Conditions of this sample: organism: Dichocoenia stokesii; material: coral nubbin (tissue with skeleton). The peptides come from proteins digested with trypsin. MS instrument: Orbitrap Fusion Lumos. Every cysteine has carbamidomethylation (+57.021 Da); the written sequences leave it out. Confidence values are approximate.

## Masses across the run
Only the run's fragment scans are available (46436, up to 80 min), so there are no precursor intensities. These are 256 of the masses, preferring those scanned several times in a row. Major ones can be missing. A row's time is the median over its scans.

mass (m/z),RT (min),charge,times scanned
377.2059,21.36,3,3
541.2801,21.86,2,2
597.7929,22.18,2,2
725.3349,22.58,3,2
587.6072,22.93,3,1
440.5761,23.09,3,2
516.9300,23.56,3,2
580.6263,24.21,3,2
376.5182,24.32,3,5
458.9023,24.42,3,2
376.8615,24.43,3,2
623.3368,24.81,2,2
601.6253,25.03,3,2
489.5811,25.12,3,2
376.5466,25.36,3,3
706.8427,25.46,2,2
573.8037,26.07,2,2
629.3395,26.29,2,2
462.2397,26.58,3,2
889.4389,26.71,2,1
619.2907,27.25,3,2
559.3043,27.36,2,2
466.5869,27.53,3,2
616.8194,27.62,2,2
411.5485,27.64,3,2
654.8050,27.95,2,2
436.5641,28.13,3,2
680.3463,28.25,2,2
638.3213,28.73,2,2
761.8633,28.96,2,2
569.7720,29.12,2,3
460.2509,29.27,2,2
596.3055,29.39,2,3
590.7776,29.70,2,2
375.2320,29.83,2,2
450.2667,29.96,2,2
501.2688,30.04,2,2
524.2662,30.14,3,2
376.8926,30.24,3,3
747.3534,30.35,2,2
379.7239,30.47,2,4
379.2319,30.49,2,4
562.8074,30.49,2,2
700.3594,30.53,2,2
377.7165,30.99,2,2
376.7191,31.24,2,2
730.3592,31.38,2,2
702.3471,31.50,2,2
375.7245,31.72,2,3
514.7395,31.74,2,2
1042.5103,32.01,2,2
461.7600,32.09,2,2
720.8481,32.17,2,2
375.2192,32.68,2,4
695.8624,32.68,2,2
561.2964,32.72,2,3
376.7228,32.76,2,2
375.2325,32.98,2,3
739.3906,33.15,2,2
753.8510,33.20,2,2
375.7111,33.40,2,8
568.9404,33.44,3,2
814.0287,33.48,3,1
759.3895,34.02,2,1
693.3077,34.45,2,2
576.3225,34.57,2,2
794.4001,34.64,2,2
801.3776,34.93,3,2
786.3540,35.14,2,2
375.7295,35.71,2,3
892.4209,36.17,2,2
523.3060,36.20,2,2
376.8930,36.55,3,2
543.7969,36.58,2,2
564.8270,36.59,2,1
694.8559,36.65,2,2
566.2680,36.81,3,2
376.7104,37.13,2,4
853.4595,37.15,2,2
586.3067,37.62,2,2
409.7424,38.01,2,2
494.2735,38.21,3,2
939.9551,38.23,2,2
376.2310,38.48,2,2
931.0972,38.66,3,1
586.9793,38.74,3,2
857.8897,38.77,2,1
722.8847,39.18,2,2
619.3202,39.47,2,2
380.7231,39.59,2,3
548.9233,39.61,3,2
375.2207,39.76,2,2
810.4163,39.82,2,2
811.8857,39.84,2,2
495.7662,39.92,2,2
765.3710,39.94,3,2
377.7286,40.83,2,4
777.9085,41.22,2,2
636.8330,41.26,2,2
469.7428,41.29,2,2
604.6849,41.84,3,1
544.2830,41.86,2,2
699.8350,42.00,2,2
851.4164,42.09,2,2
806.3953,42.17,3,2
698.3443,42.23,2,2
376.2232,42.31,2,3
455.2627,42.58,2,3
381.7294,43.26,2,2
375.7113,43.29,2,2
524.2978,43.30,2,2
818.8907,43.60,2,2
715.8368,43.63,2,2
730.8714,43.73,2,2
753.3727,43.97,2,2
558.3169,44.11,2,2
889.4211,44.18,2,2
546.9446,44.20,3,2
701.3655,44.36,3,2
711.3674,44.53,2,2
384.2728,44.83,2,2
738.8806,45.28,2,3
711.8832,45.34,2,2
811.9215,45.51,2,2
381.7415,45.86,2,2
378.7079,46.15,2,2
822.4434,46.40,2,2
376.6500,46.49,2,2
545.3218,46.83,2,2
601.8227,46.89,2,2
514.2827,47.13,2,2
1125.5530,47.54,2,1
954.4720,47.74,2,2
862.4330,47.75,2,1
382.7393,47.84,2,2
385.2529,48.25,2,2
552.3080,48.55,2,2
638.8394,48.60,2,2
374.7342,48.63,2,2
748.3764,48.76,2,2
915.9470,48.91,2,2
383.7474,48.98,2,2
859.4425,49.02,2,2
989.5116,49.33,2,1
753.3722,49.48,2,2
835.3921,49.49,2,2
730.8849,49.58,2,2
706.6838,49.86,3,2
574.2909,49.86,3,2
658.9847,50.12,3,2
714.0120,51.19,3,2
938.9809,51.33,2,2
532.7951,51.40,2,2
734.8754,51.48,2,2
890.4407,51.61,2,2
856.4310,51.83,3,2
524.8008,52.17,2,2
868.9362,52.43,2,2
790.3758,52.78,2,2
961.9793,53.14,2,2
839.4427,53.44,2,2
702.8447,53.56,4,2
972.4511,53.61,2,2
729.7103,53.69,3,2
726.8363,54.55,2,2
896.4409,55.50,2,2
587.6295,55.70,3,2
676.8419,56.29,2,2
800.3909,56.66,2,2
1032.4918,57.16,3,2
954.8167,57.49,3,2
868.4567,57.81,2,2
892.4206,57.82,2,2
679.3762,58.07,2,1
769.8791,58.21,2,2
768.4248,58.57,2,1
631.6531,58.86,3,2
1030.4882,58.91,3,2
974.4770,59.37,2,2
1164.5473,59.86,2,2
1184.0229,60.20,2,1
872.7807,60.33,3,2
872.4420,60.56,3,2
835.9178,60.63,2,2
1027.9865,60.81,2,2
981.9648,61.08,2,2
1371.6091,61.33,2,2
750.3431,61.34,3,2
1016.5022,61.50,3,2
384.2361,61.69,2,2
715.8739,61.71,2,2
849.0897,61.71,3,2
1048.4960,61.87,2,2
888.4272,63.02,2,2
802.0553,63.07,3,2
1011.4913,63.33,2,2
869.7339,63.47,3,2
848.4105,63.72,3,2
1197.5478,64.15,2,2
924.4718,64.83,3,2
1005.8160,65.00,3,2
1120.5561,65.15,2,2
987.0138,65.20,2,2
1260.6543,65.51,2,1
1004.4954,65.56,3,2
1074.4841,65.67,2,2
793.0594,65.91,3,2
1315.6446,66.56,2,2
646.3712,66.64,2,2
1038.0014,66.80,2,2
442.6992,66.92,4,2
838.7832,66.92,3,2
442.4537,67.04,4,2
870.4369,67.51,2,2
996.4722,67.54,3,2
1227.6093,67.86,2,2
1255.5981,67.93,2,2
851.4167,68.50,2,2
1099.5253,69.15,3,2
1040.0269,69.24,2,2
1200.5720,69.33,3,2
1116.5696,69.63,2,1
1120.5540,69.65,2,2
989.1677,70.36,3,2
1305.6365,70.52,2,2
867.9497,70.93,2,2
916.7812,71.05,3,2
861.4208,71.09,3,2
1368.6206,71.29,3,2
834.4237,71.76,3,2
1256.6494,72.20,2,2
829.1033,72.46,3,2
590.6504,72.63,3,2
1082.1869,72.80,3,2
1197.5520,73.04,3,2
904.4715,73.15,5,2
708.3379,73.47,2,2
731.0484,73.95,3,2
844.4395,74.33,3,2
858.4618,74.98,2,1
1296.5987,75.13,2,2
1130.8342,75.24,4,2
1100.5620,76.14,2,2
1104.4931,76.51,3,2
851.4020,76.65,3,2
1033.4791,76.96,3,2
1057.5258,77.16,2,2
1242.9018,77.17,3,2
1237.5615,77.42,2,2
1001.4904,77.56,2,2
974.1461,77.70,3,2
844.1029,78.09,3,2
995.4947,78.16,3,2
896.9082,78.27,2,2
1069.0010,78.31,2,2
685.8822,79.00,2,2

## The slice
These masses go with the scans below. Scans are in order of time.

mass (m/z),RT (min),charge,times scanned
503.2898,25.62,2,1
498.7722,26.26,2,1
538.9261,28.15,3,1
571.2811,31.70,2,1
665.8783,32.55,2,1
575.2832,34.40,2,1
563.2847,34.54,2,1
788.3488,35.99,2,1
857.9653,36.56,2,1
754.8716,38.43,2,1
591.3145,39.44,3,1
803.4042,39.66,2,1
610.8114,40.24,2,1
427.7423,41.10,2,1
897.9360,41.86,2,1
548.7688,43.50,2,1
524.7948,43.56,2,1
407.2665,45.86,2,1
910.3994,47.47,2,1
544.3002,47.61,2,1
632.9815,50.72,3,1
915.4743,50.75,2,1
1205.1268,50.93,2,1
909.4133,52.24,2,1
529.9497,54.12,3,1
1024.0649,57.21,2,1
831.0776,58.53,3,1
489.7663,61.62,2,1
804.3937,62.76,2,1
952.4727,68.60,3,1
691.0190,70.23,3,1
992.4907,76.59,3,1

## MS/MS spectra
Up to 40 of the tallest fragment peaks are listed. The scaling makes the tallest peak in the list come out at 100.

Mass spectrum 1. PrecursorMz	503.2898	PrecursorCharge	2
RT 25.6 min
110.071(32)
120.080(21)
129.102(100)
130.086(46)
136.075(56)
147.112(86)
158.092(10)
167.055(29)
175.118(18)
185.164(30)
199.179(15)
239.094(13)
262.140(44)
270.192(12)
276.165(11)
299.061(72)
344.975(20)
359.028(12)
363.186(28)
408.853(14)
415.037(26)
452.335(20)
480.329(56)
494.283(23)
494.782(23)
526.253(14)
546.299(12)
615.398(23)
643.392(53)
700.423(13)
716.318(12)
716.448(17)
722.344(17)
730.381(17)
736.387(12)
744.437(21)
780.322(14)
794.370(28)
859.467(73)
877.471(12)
Fragment matches: 147.11 = y1, 262.14 = y2, 363.19 = y3, 526.25 = y4, 736.39 = y6, 270.19 = b2, 480.33 = b4, 643.39 = b5, 744.44 = b6, 859.47 = b7, 129.10 = y1-H2O, 130.09 = y1-NH3, 452.34 = a4, 615.40 = a5, 716.45 = a6, 494.28 = parent-H2O^2, 494.78 = parent-NH3^2, 136.08 = Imm-Y
Best candidate: RIPIYTDK (confidence 0.50) / RLPIYTDK (confidence 0.50)

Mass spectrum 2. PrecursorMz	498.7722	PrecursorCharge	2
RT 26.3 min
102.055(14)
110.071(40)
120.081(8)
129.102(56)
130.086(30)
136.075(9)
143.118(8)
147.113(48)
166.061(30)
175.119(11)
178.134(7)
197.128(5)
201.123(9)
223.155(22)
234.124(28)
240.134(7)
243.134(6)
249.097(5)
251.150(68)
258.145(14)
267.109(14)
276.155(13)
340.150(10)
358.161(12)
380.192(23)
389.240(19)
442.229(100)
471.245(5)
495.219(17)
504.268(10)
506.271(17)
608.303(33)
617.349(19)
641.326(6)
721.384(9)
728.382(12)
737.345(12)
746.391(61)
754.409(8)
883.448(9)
Fragment matches: 147.11 = y1, 276.16 = y2, 389.24 = y3, 504.27 = y4, 617.35 = y5, 746.39 = y6, 883.45 = y7, 442.23 = y7^2, 251.15 = b2, 380.19 = b3, 608.30 = b5, 721.38 = b6, 129.10 = y1-H2O, 130.09 = y1-NH3, 258.15 = y2-H2O, 728.38 = y6-H2O, 223.16 = a2, 243.13 = int EI, 249.10 = int HE-H2O, 267.11 = int HE, 340.15 = int EID-H2O, 358.16 = int EID, 471.25 = int EIDL, 495.22 = int HEID, 102.06 = Imm-E, 110.07 = Imm-H
Best candidate: LHEIDLEK (confidence 0.99)

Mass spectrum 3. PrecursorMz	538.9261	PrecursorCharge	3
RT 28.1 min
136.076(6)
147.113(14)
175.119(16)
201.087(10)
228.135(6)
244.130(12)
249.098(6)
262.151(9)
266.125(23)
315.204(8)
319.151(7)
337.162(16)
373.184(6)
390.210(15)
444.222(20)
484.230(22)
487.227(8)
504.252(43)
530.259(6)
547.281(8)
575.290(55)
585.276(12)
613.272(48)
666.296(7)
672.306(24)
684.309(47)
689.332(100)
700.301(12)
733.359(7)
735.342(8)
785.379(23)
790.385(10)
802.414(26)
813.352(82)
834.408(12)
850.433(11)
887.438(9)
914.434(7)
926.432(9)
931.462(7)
Fragment matches: 175.12 = y1, 262.15 = y2, 390.21 = y3, 504.25 = y4, 575.29 = y5, 689.33 = y6, 802.41 = y7, 931.46 = y8, 266.13 = b2, 337.16 = b3, 484.23 = b4, 613.27 = b5, 684.31 = b6, 813.35 = b7, 926.43 = b8, 373.18 = y3-NH3, 487.23 = y4-NH3, 672.31 = y6-NH3, 914.43 = y8-NH3, 249.10 = b2-NH3, 319.15 = b3-H2O, 666.30 = b6-H2O, 585.28 = a5, 201.09 = int EA, 228.14 = int LN
Best candidate: HQAFEAELNANQSR (confidence 0.99)

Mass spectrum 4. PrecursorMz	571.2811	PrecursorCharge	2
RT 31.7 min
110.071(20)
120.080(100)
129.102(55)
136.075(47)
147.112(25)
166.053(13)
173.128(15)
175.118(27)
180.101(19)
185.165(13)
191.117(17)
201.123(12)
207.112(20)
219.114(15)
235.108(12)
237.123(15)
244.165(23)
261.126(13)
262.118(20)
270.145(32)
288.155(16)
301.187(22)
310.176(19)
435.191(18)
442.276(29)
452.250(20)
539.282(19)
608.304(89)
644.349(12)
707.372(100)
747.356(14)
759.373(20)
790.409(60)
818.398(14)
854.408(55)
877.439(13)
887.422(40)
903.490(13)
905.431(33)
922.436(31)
Fragment matches: 147.11 = y1, 244.17 = y2, 301.19 = y3, 608.30 = y6, 707.37 = y7, 854.41 = y8, 288.16 = b3, 435.19 = b4, 129.10 = y1-H2O, 790.41 = y8-CH4SO, 903.49 = y9-CH4SO, 270.15 = b3-H2O, 539.28 = parent-CH4SO^2, 136.08 = Imm-Y
Best candidate: SSIM[Oxidation]VGSYGPK (confidence 0.50) / SSLM[Oxidation]VGSYGPK (confidence 0.50)

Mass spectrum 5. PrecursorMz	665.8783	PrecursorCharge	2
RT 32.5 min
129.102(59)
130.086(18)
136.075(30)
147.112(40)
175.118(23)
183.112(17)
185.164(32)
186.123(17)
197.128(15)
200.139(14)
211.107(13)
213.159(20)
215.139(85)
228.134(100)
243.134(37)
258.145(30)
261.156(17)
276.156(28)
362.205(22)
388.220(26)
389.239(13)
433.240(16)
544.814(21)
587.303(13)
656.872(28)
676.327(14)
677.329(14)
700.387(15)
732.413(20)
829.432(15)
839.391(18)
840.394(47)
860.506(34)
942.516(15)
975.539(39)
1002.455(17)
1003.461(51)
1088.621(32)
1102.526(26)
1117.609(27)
Fragment matches: 147.11 = y1, 276.16 = y2, 389.24 = y3, 732.41 = y6, 860.51 = y7, 213.16 = b2, 829.43 = b7, 942.52 = b8, 129.10 = y1-H2O, 130.09 = y1-NH3, 258.15 = y2-H2O, 185.16 = a2, 656.87 = parent-H2O^2
Best candidate: VLEEKETLLEK (confidence 0.99)
Apparently also in the isolation window: INVYYNEATGGK, charge 2, m/z 664.83; its peaks: 228.13 = b2, 261.16 = y3, 362.21 = y4, 433.24 = y5, 676.33 = y7, 839.39 = y8, 1002.46 = y9

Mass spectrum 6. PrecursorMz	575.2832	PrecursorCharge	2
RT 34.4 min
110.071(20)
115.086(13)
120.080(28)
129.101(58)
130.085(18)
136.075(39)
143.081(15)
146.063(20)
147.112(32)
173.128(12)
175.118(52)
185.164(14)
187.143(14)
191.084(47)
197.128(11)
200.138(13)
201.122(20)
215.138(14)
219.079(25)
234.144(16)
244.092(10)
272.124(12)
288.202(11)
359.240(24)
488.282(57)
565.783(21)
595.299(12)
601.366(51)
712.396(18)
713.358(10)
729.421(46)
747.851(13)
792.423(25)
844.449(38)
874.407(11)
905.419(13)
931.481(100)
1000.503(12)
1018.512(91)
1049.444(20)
Fragment matches: 175.12 = y1, 288.20 = y2, 359.24 = y3, 488.28 = y4, 601.37 = y5, 729.42 = y6, 844.45 = y7, 931.48 = y8, 1018.51 = y9, 219.08 = b2, 712.40 = y6-NH3, 1000.50 = y9-H2O, 191.08 = a2, 244.09 = int DQ
Best candidate: MSSDQIEALR (confidence 0.99)

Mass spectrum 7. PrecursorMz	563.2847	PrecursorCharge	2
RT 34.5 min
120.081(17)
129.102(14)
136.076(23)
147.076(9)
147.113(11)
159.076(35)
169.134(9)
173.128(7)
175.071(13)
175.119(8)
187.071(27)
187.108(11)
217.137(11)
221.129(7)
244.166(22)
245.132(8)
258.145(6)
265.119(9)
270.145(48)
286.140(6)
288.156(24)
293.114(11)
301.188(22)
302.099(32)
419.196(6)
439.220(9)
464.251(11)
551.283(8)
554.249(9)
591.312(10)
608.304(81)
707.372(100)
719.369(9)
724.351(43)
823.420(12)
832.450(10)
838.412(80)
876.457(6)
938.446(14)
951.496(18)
Fragment matches: 147.11 = y1, 244.17 = y2, 301.19 = y3, 464.25 = y4, 551.28 = y5, 608.30 = y6, 707.37 = y7, 838.41 = y8, 951.50 = y9, 175.07 = b2, 288.16 = b3, 419.20 = b4, 129.10 = y1-H2O, 270.15 = b3-H2O, 147.08 = a2, 217.14 = int IM-CO, 245.13 = int IM, 136.08 = Imm-Y
Best candidate: SSIMVGSYGPK (confidence 0.50) / SSLMVGSYGPK (confidence 0.50)

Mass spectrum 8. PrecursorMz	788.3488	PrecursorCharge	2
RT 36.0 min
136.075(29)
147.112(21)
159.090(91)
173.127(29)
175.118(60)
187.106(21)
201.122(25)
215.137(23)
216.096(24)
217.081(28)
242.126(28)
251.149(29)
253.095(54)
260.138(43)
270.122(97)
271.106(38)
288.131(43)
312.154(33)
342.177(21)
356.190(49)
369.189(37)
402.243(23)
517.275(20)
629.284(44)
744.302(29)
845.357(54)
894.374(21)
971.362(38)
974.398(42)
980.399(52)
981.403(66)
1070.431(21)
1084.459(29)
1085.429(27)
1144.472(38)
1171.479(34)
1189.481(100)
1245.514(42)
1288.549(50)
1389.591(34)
Fragment matches: 356.19 = y3, 629.28 = y6, 744.30 = y7, 845.36 = y8, 974.40 = y9, 1189.48 = y11, 1288.55 = y12, 1389.59 = y13, 288.13 = b2, 201.12 = y2-H2O, 1084.46 = y10-H2O, 1085.43 = y10-NH3, 1171.48 = y11-H2O, 270.12 = b2-H2O, 369.19 = b3-H2O, 260.14 = a2, 187.11 = int VS, 216.10 = int SQ, 217.08 = int TD, 251.15 = int HL, 159.09 = Imm-W
Best candidate: WTVSQETDSGEHLS (confidence 0.99)

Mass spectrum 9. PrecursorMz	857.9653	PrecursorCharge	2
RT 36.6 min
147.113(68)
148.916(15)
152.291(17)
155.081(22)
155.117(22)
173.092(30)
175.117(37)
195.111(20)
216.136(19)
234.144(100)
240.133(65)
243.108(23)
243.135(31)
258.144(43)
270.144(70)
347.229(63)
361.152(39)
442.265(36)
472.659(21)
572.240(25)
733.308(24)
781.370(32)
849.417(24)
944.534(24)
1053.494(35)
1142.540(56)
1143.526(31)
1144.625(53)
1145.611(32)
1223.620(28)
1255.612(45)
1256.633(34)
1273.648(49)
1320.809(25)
Fragment matches: 147.11 = y1, 234.14 = y2, 347.23 = y3, 944.53 = y8, 1144.63 = y10, 1273.65 = y11, 258.14 = b2, 442.27 = b4, 1142.54 = b10, 1255.61 = b11, 216.14 = y2-H2O, 1256.63 = y11-NH3, 240.13 = b2-H2O, 243.11 = int NQ, 243.14 = int LE
Best candidate: KEALEAENQELLLSK (confidence 0.99)

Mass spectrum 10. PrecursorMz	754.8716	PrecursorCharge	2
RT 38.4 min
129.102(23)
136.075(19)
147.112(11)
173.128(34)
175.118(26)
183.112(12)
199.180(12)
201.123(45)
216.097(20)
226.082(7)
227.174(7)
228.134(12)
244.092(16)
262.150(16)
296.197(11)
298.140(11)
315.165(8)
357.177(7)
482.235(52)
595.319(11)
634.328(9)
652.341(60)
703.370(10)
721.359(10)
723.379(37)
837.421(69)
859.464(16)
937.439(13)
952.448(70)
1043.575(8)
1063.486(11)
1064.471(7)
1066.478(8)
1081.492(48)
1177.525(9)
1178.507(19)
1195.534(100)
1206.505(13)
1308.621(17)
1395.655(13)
Fragment matches: no assignments
Best candidate: unknown

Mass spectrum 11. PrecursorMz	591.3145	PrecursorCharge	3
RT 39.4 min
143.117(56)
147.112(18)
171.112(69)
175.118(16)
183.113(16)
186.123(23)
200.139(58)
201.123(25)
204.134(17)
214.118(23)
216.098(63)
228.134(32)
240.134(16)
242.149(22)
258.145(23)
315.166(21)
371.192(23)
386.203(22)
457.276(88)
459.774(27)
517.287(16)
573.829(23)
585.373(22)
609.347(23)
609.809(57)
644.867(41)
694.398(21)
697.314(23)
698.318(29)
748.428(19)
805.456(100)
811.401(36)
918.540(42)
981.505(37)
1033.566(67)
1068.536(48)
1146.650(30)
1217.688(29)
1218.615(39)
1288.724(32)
Fragment matches: 147.11 = y1, 1218.62 = y11, 609.81 = y11^2, 228.13 = b2, 200.14 = a2
Best candidate: NLNVLPGVQIHDMGHK (confidence 0.60)

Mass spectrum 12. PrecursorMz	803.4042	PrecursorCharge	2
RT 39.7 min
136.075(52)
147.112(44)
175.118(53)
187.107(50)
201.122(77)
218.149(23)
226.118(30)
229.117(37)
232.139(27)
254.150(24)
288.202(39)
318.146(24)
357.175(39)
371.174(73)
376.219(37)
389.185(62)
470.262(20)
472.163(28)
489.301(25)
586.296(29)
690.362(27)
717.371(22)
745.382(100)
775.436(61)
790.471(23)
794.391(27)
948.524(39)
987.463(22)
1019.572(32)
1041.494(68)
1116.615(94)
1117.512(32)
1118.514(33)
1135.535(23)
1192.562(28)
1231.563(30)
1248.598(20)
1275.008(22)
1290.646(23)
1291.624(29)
Fragment matches: no assignments
Best candidate: none found

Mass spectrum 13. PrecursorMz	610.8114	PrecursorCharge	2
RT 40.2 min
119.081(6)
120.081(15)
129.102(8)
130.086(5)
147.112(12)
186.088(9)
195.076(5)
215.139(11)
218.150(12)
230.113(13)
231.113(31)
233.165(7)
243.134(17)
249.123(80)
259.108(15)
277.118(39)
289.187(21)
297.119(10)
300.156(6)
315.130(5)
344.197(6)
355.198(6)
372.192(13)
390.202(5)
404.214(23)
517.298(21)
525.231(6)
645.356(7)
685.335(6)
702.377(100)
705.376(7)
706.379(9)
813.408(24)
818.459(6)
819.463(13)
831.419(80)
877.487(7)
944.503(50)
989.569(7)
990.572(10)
Fragment matches: 147.11 = y1, 218.15 = y2, 289.19 = y3, 404.21 = y4, 517.30 = y5, 645.36 = y6, 702.38 = y7, 831.42 = y8, 944.50 = y9, 277.12 = b2, 390.20 = b3, 129.10 = y1-H2O, 130.09 = y1-NH3, 813.41 = y8-H2O, 259.11 = b2-H2O, 372.19 = b3-H2O, 249.12 = a2, 186.09 = int GQ, 215.14 = int LE-CO, 243.13 = int LE, 297.12 = int EGQ-H2O, 300.16 = int LEG, 315.13 = int EGQ, 120.08 = Imm-F
Best candidate: EFLEGQLDAAK (confidence 0.99)

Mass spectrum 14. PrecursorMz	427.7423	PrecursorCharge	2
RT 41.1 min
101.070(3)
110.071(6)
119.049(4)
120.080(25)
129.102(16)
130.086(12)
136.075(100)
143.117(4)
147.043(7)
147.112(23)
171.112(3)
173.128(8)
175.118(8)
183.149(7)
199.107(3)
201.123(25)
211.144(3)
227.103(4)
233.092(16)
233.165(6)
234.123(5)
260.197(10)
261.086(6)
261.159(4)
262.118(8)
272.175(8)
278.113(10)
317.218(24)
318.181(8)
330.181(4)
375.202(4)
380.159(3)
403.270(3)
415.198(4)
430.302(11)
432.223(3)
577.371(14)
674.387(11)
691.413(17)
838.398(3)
Fragment matches: 147.11 = y1, 260.20 = y2, 317.22 = y3, 430.30 = y4, 577.37 = y5, 691.41 = y6, 278.11 = b2, 129.10 = y1-H2O, 130.09 = y1-NH3, 674.39 = y6-NH3, 261.09 = b2-NH3, 143.12 = int IG-CO, 171.11 = int IG, 233.17 = int FI-CO, 234.12 = int NF-CO, 261.16 = int FI, 262.12 = int NF, 318.18 = int FIG, 375.20 = int NFI, 432.22 = int NFIG, 120.08 = Imm-F, 136.08 = Imm-Y
Best candidate: YNFIGLK (confidence 0.99)

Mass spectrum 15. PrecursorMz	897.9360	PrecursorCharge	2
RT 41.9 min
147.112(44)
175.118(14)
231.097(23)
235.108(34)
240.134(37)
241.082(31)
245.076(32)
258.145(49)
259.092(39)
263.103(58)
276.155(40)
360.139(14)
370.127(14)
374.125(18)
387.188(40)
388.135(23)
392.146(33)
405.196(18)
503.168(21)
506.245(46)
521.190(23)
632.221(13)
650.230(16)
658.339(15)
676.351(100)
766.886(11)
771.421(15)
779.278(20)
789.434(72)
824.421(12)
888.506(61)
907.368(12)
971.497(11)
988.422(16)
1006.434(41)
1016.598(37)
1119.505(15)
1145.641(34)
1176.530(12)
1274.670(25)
Fragment matches: 147.11 = y1, 276.16 = y2, 405.20 = y3, 506.25 = y4, 676.35 = y6, 789.43 = y7, 888.51 = y8, 1016.60 = y9, 1145.64 = y10, 1274.67 = y11, 766.89 = y13^2, 263.10 = b2, 392.15 = b3, 521.19 = b4, 650.23 = b5, 779.28 = b6, 907.37 = b7, 1006.43 = b8, 1176.53 = b10, 258.15 = y2-H2O, 387.19 = y3-H2O, 658.34 = y6-H2O, 771.42 = y7-H2O, 632.22 = b5-H2O, 988.42 = b8-H2O, 235.11 = a2, 231.10 = int TE, 241.08 = int EE-H2O, 245.08 = int DE, 259.09 = int EE, 360.14 = int TEE, 370.13 = int EEE-H2O, 388.14 = int EEE
Best candidate: FDEEEEKVIGLTEEK (confidence 0.99)

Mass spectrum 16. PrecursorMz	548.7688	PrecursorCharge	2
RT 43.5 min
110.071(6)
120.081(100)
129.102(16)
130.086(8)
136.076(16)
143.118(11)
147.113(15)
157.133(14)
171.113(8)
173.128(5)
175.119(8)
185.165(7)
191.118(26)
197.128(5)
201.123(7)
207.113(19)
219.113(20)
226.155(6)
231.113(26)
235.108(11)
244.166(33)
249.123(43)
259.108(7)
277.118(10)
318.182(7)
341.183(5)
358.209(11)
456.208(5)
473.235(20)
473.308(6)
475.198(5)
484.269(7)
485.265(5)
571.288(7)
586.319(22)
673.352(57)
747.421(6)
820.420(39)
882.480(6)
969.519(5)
Fragment matches: 147.11 = y1, 244.17 = y2, 358.21 = y3, 473.24 = y4, 586.32 = y5, 673.35 = y6, 820.42 = y7, 277.12 = b2, 129.10 = y1-H2O, 130.09 = y1-NH3, 226.16 = y2-H2O, 341.18 = y3-NH3, 456.21 = y4-NH3, 259.11 = b2-H2O, 249.12 = a2, 173.13 = int SL-CO, 201.12 = int SL, 207.11 = int FS-CO, 235.11 = int FS, 120.08 = Imm-F
Best candidate: EFFSLDNPK (confidence 0.99)

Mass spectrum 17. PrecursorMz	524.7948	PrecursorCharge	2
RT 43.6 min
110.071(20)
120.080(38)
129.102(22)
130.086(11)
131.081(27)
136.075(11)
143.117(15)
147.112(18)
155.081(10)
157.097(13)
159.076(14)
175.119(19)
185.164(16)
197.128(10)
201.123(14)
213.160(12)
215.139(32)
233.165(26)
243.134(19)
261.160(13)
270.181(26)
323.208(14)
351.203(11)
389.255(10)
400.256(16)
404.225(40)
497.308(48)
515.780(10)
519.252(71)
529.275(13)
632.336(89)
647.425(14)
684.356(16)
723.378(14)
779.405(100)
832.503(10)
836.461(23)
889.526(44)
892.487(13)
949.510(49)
Fragment matches: 175.12 = y1, 404.23 = y4, 519.25 = y5, 632.34 = y6, 779.41 = y7, 892.49 = y8, 949.51 = y9, 157.10 = b2, 270.18 = b3, 129.10 = a2, 131.08 = int AS-CO, 159.08 = int AS, 233.17 = int LF-CO, 261.16 = int LF, 120.08 = Imm-F
Best candidate: VGLFIDAASR (confidence 0.99)

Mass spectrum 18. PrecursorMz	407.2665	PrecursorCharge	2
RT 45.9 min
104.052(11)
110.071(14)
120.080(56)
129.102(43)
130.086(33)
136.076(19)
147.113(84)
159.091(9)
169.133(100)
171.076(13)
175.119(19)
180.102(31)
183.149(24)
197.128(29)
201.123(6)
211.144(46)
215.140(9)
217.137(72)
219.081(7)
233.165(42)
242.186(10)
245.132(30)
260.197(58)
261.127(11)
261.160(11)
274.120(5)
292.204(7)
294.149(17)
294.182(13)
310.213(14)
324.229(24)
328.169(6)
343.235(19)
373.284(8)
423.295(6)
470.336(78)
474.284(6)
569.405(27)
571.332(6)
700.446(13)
Fragment matches: 147.11 = y1, 260.20 = y2, 373.28 = y3, 470.34 = y4, 569.41 = y5, 700.45 = y6, 245.13 = b2, 129.10 = y1-H2O, 130.09 = y1-NH3, 242.19 = y2-H2O, 217.14 = a2, 310.21 = int VPL, 324.23 = int PLL, 328.17 = int MVP, 423.30 = int VPLL, 104.05 = Imm-M
Best candidate: LMVPLLK (confidence 0.98)

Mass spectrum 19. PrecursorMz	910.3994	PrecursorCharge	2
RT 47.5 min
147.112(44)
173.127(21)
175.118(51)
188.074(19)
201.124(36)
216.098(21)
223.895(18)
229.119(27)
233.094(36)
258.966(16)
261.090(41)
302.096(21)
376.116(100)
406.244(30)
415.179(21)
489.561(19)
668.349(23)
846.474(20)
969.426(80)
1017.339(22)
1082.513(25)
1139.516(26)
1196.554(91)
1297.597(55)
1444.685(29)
Fragment matches: 147.11 = y1, 406.24 = y3, 668.35 = y5, 969.43 = y8, 1082.51 = y9, 1139.52 = y10, 1196.55 = y11, 1297.60 = y12, 1444.69 = y13, 261.09 = b2, 376.12 = b3, 233.09 = a2, 216.10 = int TGG, 302.10 = int GED, 415.18 = int LGED
Best candidate: MEDFTGGLGEDFDMKK (confidence 0.99)

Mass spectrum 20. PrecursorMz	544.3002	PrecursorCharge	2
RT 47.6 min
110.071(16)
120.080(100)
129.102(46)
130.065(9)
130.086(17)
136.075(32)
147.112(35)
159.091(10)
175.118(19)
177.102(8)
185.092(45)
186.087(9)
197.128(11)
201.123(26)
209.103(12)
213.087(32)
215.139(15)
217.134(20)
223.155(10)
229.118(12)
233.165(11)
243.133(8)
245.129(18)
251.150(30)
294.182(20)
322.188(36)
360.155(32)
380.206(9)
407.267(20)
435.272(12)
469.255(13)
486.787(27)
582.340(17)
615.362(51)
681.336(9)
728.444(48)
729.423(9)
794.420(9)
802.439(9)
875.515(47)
Fragment matches: 147.11 = y1, 294.18 = y2, 407.27 = y3, 615.36 = y5, 728.44 = y6, 875.52 = y7, 486.79 = y8^2, 213.09 = b2, 360.16 = b3, 681.34 = b6, 794.42 = b7, 129.10 = y1-H2O, 130.09 = y1-NH3, 185.09 = a2, 209.10 = int AH, 217.13 = int PF-CO, 223.16 = int HL-CO, 245.13 = int PF, 251.15 = int HL, 322.19 = int IAH, 435.27 = int IAHL, 469.26 = int FIAH, 110.07 = Imm-H, 120.08 = Imm-F
Best candidate: DPFIAHLFK (confidence 0.99)

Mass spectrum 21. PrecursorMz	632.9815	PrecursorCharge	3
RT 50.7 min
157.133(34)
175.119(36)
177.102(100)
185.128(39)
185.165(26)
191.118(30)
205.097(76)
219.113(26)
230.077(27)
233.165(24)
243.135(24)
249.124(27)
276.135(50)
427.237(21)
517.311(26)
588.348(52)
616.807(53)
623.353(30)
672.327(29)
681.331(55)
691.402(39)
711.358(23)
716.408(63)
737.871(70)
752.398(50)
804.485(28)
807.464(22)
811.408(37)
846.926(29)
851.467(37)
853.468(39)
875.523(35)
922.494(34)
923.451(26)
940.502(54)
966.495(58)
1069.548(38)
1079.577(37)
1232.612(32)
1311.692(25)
Fragment matches: 175.12 = y1, 517.31 = y5, 588.35 = y6, 716.41 = y7, 853.47 = y8, 427.24 = y8^2, 940.50 = y9, 1069.55 = y10, 1232.61 = y11, 616.81 = y11^2, 681.33 = y12^2, 737.87 = y13^2, 811.41 = y14^2, 846.93 = y15^2, 205.10 = b2, 276.14 = b3, 922.49 = y9-H2O, 672.33 = y12-H2O^2, 177.10 = a2, 157.13 = int LA-CO, 185.13 = int LA, 191.12 = int FA-CO, 219.11 = int FA, 243.14 = int LE
Best candidate: GFAFLEYESHQAASLAR (confidence 0.99)

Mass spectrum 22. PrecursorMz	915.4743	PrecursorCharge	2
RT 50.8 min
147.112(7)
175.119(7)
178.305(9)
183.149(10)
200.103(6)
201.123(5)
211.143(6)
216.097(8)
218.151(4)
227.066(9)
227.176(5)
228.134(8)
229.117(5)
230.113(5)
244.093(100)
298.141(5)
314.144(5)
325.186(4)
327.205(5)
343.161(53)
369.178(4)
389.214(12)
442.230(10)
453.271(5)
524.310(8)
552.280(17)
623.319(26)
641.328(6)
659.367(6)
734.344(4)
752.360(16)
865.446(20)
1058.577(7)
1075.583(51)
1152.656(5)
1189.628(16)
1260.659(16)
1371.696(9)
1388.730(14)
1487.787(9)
Fragment matches: 147.11 = y1, 218.15 = y2, 389.21 = y4, 552.28 = y5, 623.32 = y6, 752.36 = y7, 865.45 = y8, 1075.58 = y10, 1189.63 = y11, 1260.66 = y12, 1388.73 = y13, 1487.79 = y14, 244.09 = b2, 343.16 = b3, 442.23 = b4, 641.33 = b6, 201.12 = y2-NH3, 734.34 = y7-H2O, 1371.70 = y13-NH3, 227.07 = b2-NH3, 216.10 = a2, 183.15 = int PI-CO, 200.10 = int QA, 211.14 = int PI, 227.18 = int IL, 228.13 = int QV, 325.19 = int NPI, 327.21 = int QVV, 453.27 = int PILE, 524.31 = int PILEA
Best candidate: DQVVQANPILEAYGNAK (confidence 0.99)

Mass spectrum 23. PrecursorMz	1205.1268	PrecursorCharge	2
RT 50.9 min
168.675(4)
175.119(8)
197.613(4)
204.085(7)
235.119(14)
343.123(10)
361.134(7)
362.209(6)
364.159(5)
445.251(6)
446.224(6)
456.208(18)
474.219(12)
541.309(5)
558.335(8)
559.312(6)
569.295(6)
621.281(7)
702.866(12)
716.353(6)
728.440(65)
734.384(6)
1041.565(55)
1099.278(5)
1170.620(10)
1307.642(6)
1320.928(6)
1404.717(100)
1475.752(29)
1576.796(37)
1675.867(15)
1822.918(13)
Fragment matches: 175.12 = y1, 445.25 = y4, 558.34 = y5, 728.44 = y7, 1041.57 = y10, 1170.62 = y11, 1404.72 = y13, 702.87 = y13^2, 1475.75 = y14, 1576.80 = y15, 1675.87 = y16, 1822.92 = y17, 474.22 = b5, 541.31 = y5-NH3, 456.21 = b5-H2O, 569.30 = b6-H2O, 716.35 = b7-H2O, 446.22 = a5, 235.12 = int PH, 361.13 = int SGDT, 362.21 = int TIF, 364.16 = int PHE
Best candidate: ISGDTIFVTAPHEPTDGIIGVNR (confidence 0.99)

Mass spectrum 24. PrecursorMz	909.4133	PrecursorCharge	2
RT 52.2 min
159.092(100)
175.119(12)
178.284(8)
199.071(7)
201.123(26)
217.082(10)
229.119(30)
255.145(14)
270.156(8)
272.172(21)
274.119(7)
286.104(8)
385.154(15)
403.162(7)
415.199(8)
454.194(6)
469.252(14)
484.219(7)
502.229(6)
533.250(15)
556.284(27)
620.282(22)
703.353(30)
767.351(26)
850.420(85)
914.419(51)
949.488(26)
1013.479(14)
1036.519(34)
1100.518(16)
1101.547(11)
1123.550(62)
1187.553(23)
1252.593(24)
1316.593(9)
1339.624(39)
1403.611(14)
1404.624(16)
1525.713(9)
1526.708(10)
Fragment matches: no assignments
Best candidate: no peptide assigned

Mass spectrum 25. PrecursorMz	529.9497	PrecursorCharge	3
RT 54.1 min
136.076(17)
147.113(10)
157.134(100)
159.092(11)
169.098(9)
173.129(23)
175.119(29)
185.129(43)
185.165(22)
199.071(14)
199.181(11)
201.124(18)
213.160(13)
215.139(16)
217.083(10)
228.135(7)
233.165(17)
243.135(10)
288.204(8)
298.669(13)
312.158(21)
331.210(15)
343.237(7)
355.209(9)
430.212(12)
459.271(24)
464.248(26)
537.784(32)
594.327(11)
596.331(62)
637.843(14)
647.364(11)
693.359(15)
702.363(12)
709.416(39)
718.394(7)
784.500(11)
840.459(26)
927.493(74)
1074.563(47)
Fragment matches: 175.12 = y1, 288.20 = y2, 709.42 = y6, 355.21 = y6^2, 840.46 = y7, 927.49 = y8, 464.25 = y8^2, 1074.56 = y9, 537.78 = y9^2, 594.33 = y10^2, 637.84 = y11^2, 702.36 = y12^2, 185.13 = b2, 693.36 = y12-H2O^2, 157.13 = a2, 173.13 = int SL-CO, 199.07 = int ES-H2O, 201.12 = int SL, 215.14 = int LE-CO, 217.08 = int ES, 243.14 = int LE
Best candidate: ALESLFSMVHQGIR (confidence 0.99)

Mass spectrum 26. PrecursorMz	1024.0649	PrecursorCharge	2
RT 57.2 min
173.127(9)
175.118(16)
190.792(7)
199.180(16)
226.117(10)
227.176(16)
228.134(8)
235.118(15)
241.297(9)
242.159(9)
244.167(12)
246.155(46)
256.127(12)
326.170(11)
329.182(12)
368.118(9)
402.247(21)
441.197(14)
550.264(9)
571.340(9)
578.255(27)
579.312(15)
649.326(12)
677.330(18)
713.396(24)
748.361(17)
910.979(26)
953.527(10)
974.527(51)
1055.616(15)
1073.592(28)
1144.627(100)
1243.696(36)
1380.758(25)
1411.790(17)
Fragment matches: 175.12 = y1, 246.16 = y2, 1144.63 = y12, 1243.70 = y13, 1380.76 = y14, 910.98 = y18^2, 227.18 = b2, 974.53 = b9, 1073.59 = b10, 199.18 = a2, 326.17 = int PID, 329.18 = int SIAG, 368.12 = int DDH, 441.20 = int PIDD, 578.26 = int PIDDH
Best candidate: ILPIDDHVAVSIAGLTADAR (confidence 0.90)

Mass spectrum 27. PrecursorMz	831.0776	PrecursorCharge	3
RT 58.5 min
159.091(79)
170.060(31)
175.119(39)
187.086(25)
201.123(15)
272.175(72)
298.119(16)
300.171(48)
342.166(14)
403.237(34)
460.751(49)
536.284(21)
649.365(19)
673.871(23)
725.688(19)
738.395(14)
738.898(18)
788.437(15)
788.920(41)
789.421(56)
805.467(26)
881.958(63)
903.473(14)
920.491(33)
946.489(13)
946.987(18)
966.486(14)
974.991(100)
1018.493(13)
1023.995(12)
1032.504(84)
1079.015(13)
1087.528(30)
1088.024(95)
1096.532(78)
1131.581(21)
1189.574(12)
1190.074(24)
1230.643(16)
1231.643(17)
Fragment matches: 175.12 = y1, 536.28 = y4, 649.37 = y5, 805.47 = y6, 403.24 = y6^2, 920.49 = y7, 460.75 = y7^2, 673.87 = y11^2, 738.40 = y12^2, 788.92 = y13^2, 881.96 = y14^2, 946.49 = y15^2, 974.99 = y16^2, 1032.50 = y17^2, 1096.53 = y18^2, 1189.57 = y19^2, 300.17 = b2, 788.44 = y6-NH3, 903.47 = y7-NH3, 1018.49 = y8-NH3, 1131.58 = y9-NH3, 1230.64 = y10-NH3, 966.49 = y16-NH3^2, 1024.00 = y17-NH3^2, 1087.53 = y18-H2O^2, 1088.02 = y18-NH3^2, 272.18 = a2, 159.09 = Imm-W, 738.90 = y12^2 iso1, 789.42 = y13^2 iso1, 946.99 = y15^2 iso1, 1190.07 = y19^2 iso1, 1231.64 = y10-NH3 iso1
Best candidate: IWQDGEWTEVVIDDRLPTYR (confidence 0.99)

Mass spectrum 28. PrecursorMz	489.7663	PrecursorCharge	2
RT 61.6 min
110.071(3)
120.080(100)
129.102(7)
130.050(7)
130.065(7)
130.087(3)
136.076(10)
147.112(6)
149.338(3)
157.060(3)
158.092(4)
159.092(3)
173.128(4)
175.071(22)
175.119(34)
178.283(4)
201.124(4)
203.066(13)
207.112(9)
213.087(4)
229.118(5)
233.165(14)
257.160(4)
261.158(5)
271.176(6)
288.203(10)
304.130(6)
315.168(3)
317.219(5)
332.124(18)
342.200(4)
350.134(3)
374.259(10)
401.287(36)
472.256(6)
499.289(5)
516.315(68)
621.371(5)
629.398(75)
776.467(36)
Fragment matches: 175.12 = y1, 288.20 = y2, 401.29 = y3, 516.32 = y4, 629.40 = y5, 776.47 = y6, 203.07 = b2, 350.13 = b3, 158.09 = y1-NH3, 271.18 = y2-NH3, 499.29 = y4-NH3, 332.12 = b3-H2O, 175.07 = a2, 201.12 = int LD-CO, 229.12 = int LD, 233.17 = int FL-CO, 261.16 = int FL, 342.20 = int LDL, 120.08 = Imm-F
Best candidate: DSFLDLIR (confidence 0.99)

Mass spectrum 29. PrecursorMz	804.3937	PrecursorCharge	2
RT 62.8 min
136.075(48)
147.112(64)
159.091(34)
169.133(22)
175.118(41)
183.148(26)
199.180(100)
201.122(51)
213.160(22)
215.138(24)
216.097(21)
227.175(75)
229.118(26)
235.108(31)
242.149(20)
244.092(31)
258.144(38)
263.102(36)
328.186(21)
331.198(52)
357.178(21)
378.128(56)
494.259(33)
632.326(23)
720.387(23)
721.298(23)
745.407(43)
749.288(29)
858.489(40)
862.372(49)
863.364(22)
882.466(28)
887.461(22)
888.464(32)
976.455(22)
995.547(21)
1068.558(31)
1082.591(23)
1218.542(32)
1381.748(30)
Fragment matches: 147.11 = y1, 632.33 = y5, 745.41 = y6, 858.49 = y7, 995.55 = y8, 1082.59 = y9, 263.10 = b2, 378.13 = b3, 749.29 = b6, 862.37 = b7, 1218.54 = b10, 258.14 = y2-H2O, 235.11 = a2, 721.30 = a6, 357.18 = int LQD
Best candidate: FDDFSHLLQDLEK with an M+1 precursor (confidence 0.99)

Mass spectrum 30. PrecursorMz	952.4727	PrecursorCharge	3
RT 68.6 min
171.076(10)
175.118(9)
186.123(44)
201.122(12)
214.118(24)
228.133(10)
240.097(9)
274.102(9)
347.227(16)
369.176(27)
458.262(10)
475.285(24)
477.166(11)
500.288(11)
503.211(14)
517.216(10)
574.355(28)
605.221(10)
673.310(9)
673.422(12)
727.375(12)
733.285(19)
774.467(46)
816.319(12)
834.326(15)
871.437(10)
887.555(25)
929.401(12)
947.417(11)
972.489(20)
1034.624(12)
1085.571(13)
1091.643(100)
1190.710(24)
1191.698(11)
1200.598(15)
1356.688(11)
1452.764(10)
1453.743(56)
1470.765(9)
Fragment matches: 347.23 = y3, 475.29 = y4, 574.36 = y5, 673.42 = y6, 774.47 = y7, 887.56 = y8, 1034.62 = y9, 1091.64 = y10, 1190.71 = y11, 477.17 = b4, 605.22 = b5, 733.29 = b6, 834.33 = b7, 947.42 = b8, 458.26 = y4-NH3, 816.32 = b7-H2O, 929.40 = b8-H2O, 201.12 = int TV, 228.13 = int VQ, 274.10 = int SDA
Best candidate: TDMEQQTIEGASTSDAVGFITVVQSLK (confidence 0.99)

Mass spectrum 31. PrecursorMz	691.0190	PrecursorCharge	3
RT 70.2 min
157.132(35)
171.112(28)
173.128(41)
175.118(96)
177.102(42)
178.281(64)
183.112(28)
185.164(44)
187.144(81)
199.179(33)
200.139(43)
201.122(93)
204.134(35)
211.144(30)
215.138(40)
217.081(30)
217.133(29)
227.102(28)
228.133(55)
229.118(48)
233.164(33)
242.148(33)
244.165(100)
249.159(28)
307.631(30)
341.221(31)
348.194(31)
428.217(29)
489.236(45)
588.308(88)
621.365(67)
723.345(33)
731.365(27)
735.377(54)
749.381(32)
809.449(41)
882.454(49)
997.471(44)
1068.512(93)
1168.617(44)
Fragment matches: no assignments
Best candidate: unassigned

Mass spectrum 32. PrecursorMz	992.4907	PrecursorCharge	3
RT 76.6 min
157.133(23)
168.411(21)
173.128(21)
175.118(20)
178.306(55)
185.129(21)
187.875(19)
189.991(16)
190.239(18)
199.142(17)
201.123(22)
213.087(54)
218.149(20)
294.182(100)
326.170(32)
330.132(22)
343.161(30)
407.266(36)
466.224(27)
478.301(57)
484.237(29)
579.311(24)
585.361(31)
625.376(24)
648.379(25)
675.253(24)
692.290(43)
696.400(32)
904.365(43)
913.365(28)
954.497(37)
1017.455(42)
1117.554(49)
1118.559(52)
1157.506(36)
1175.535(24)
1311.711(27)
Fragment matches: 294.18 = y2, 407.27 = y3, 478.30 = y4, 625.38 = y5, 696.40 = y6, 954.50 = y8, 1117.55 = y9, 343.16 = b3, 692.29 = b6, 904.37 = b8, 1017.46 = b9, 1175.54 = b11, 675.25 = b6-NH3, 1157.51 = b11-H2O, 201.12 = a2, 157.13 = int IA-CO, 185.13 = int IA, 213.09 = int PD, 326.17 = int PDI, 330.13 = int EEA, 1118.56 = y9 iso1
Best candidate: LDNYDAPDIASIAIGSELYEEAFAIFK (confidence 0.90)

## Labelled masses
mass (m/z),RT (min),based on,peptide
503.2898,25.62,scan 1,RIPIYTDK (I or L uncertain)
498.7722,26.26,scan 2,LHEIDLEK
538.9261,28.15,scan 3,HQAFEAELNANQSR
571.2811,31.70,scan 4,SSIM[Oxidation]VGSYGPK (I or L uncertain)
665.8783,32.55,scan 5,VLEEKETLLEK
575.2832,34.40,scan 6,MSSDQIEALR
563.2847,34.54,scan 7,SSIMVGSYGPK (I or L uncertain)
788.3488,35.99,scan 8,WTVSQETDSGEHLS
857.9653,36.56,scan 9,KEALEAENQELLLSK
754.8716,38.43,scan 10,not assigned
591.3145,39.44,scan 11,NLNVLPGVQIHDMGHK (uncertain)
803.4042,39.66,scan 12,not assigned
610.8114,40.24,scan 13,EFLEGQLDAAK
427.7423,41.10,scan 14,YNFIGLK
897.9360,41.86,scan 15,FDEEEEKVIGLTEEK
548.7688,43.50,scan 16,EFFSLDNPK
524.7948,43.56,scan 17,VGLFIDAASR
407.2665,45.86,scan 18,LMVPLLK
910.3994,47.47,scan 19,MEDFTGGLGEDFDMKK
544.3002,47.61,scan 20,DPFIAHLFK
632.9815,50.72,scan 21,GFAFLEYESHQAASLAR
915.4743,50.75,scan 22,DQVVQANPILEAYGNAK
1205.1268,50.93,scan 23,ISGDTIFVTAPHEPTDGIIGVNR
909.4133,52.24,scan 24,not assigned
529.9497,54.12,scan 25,ALESLFSMVHQGIR
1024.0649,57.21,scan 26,ILPIDDHVAVSIAGLTADAR
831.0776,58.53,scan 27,IWQDGEWTEVVIDDRLPTYR
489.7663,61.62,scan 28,DSFLDLIR
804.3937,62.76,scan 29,FDDFSHLLQDLEK with an M+1 precursor
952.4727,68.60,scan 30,TDMEQQTIEGASTSDAVGFITVVQSLK
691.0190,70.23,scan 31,not assigned
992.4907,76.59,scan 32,LDNYDAPDIASIAIGSELYEEAFAIFK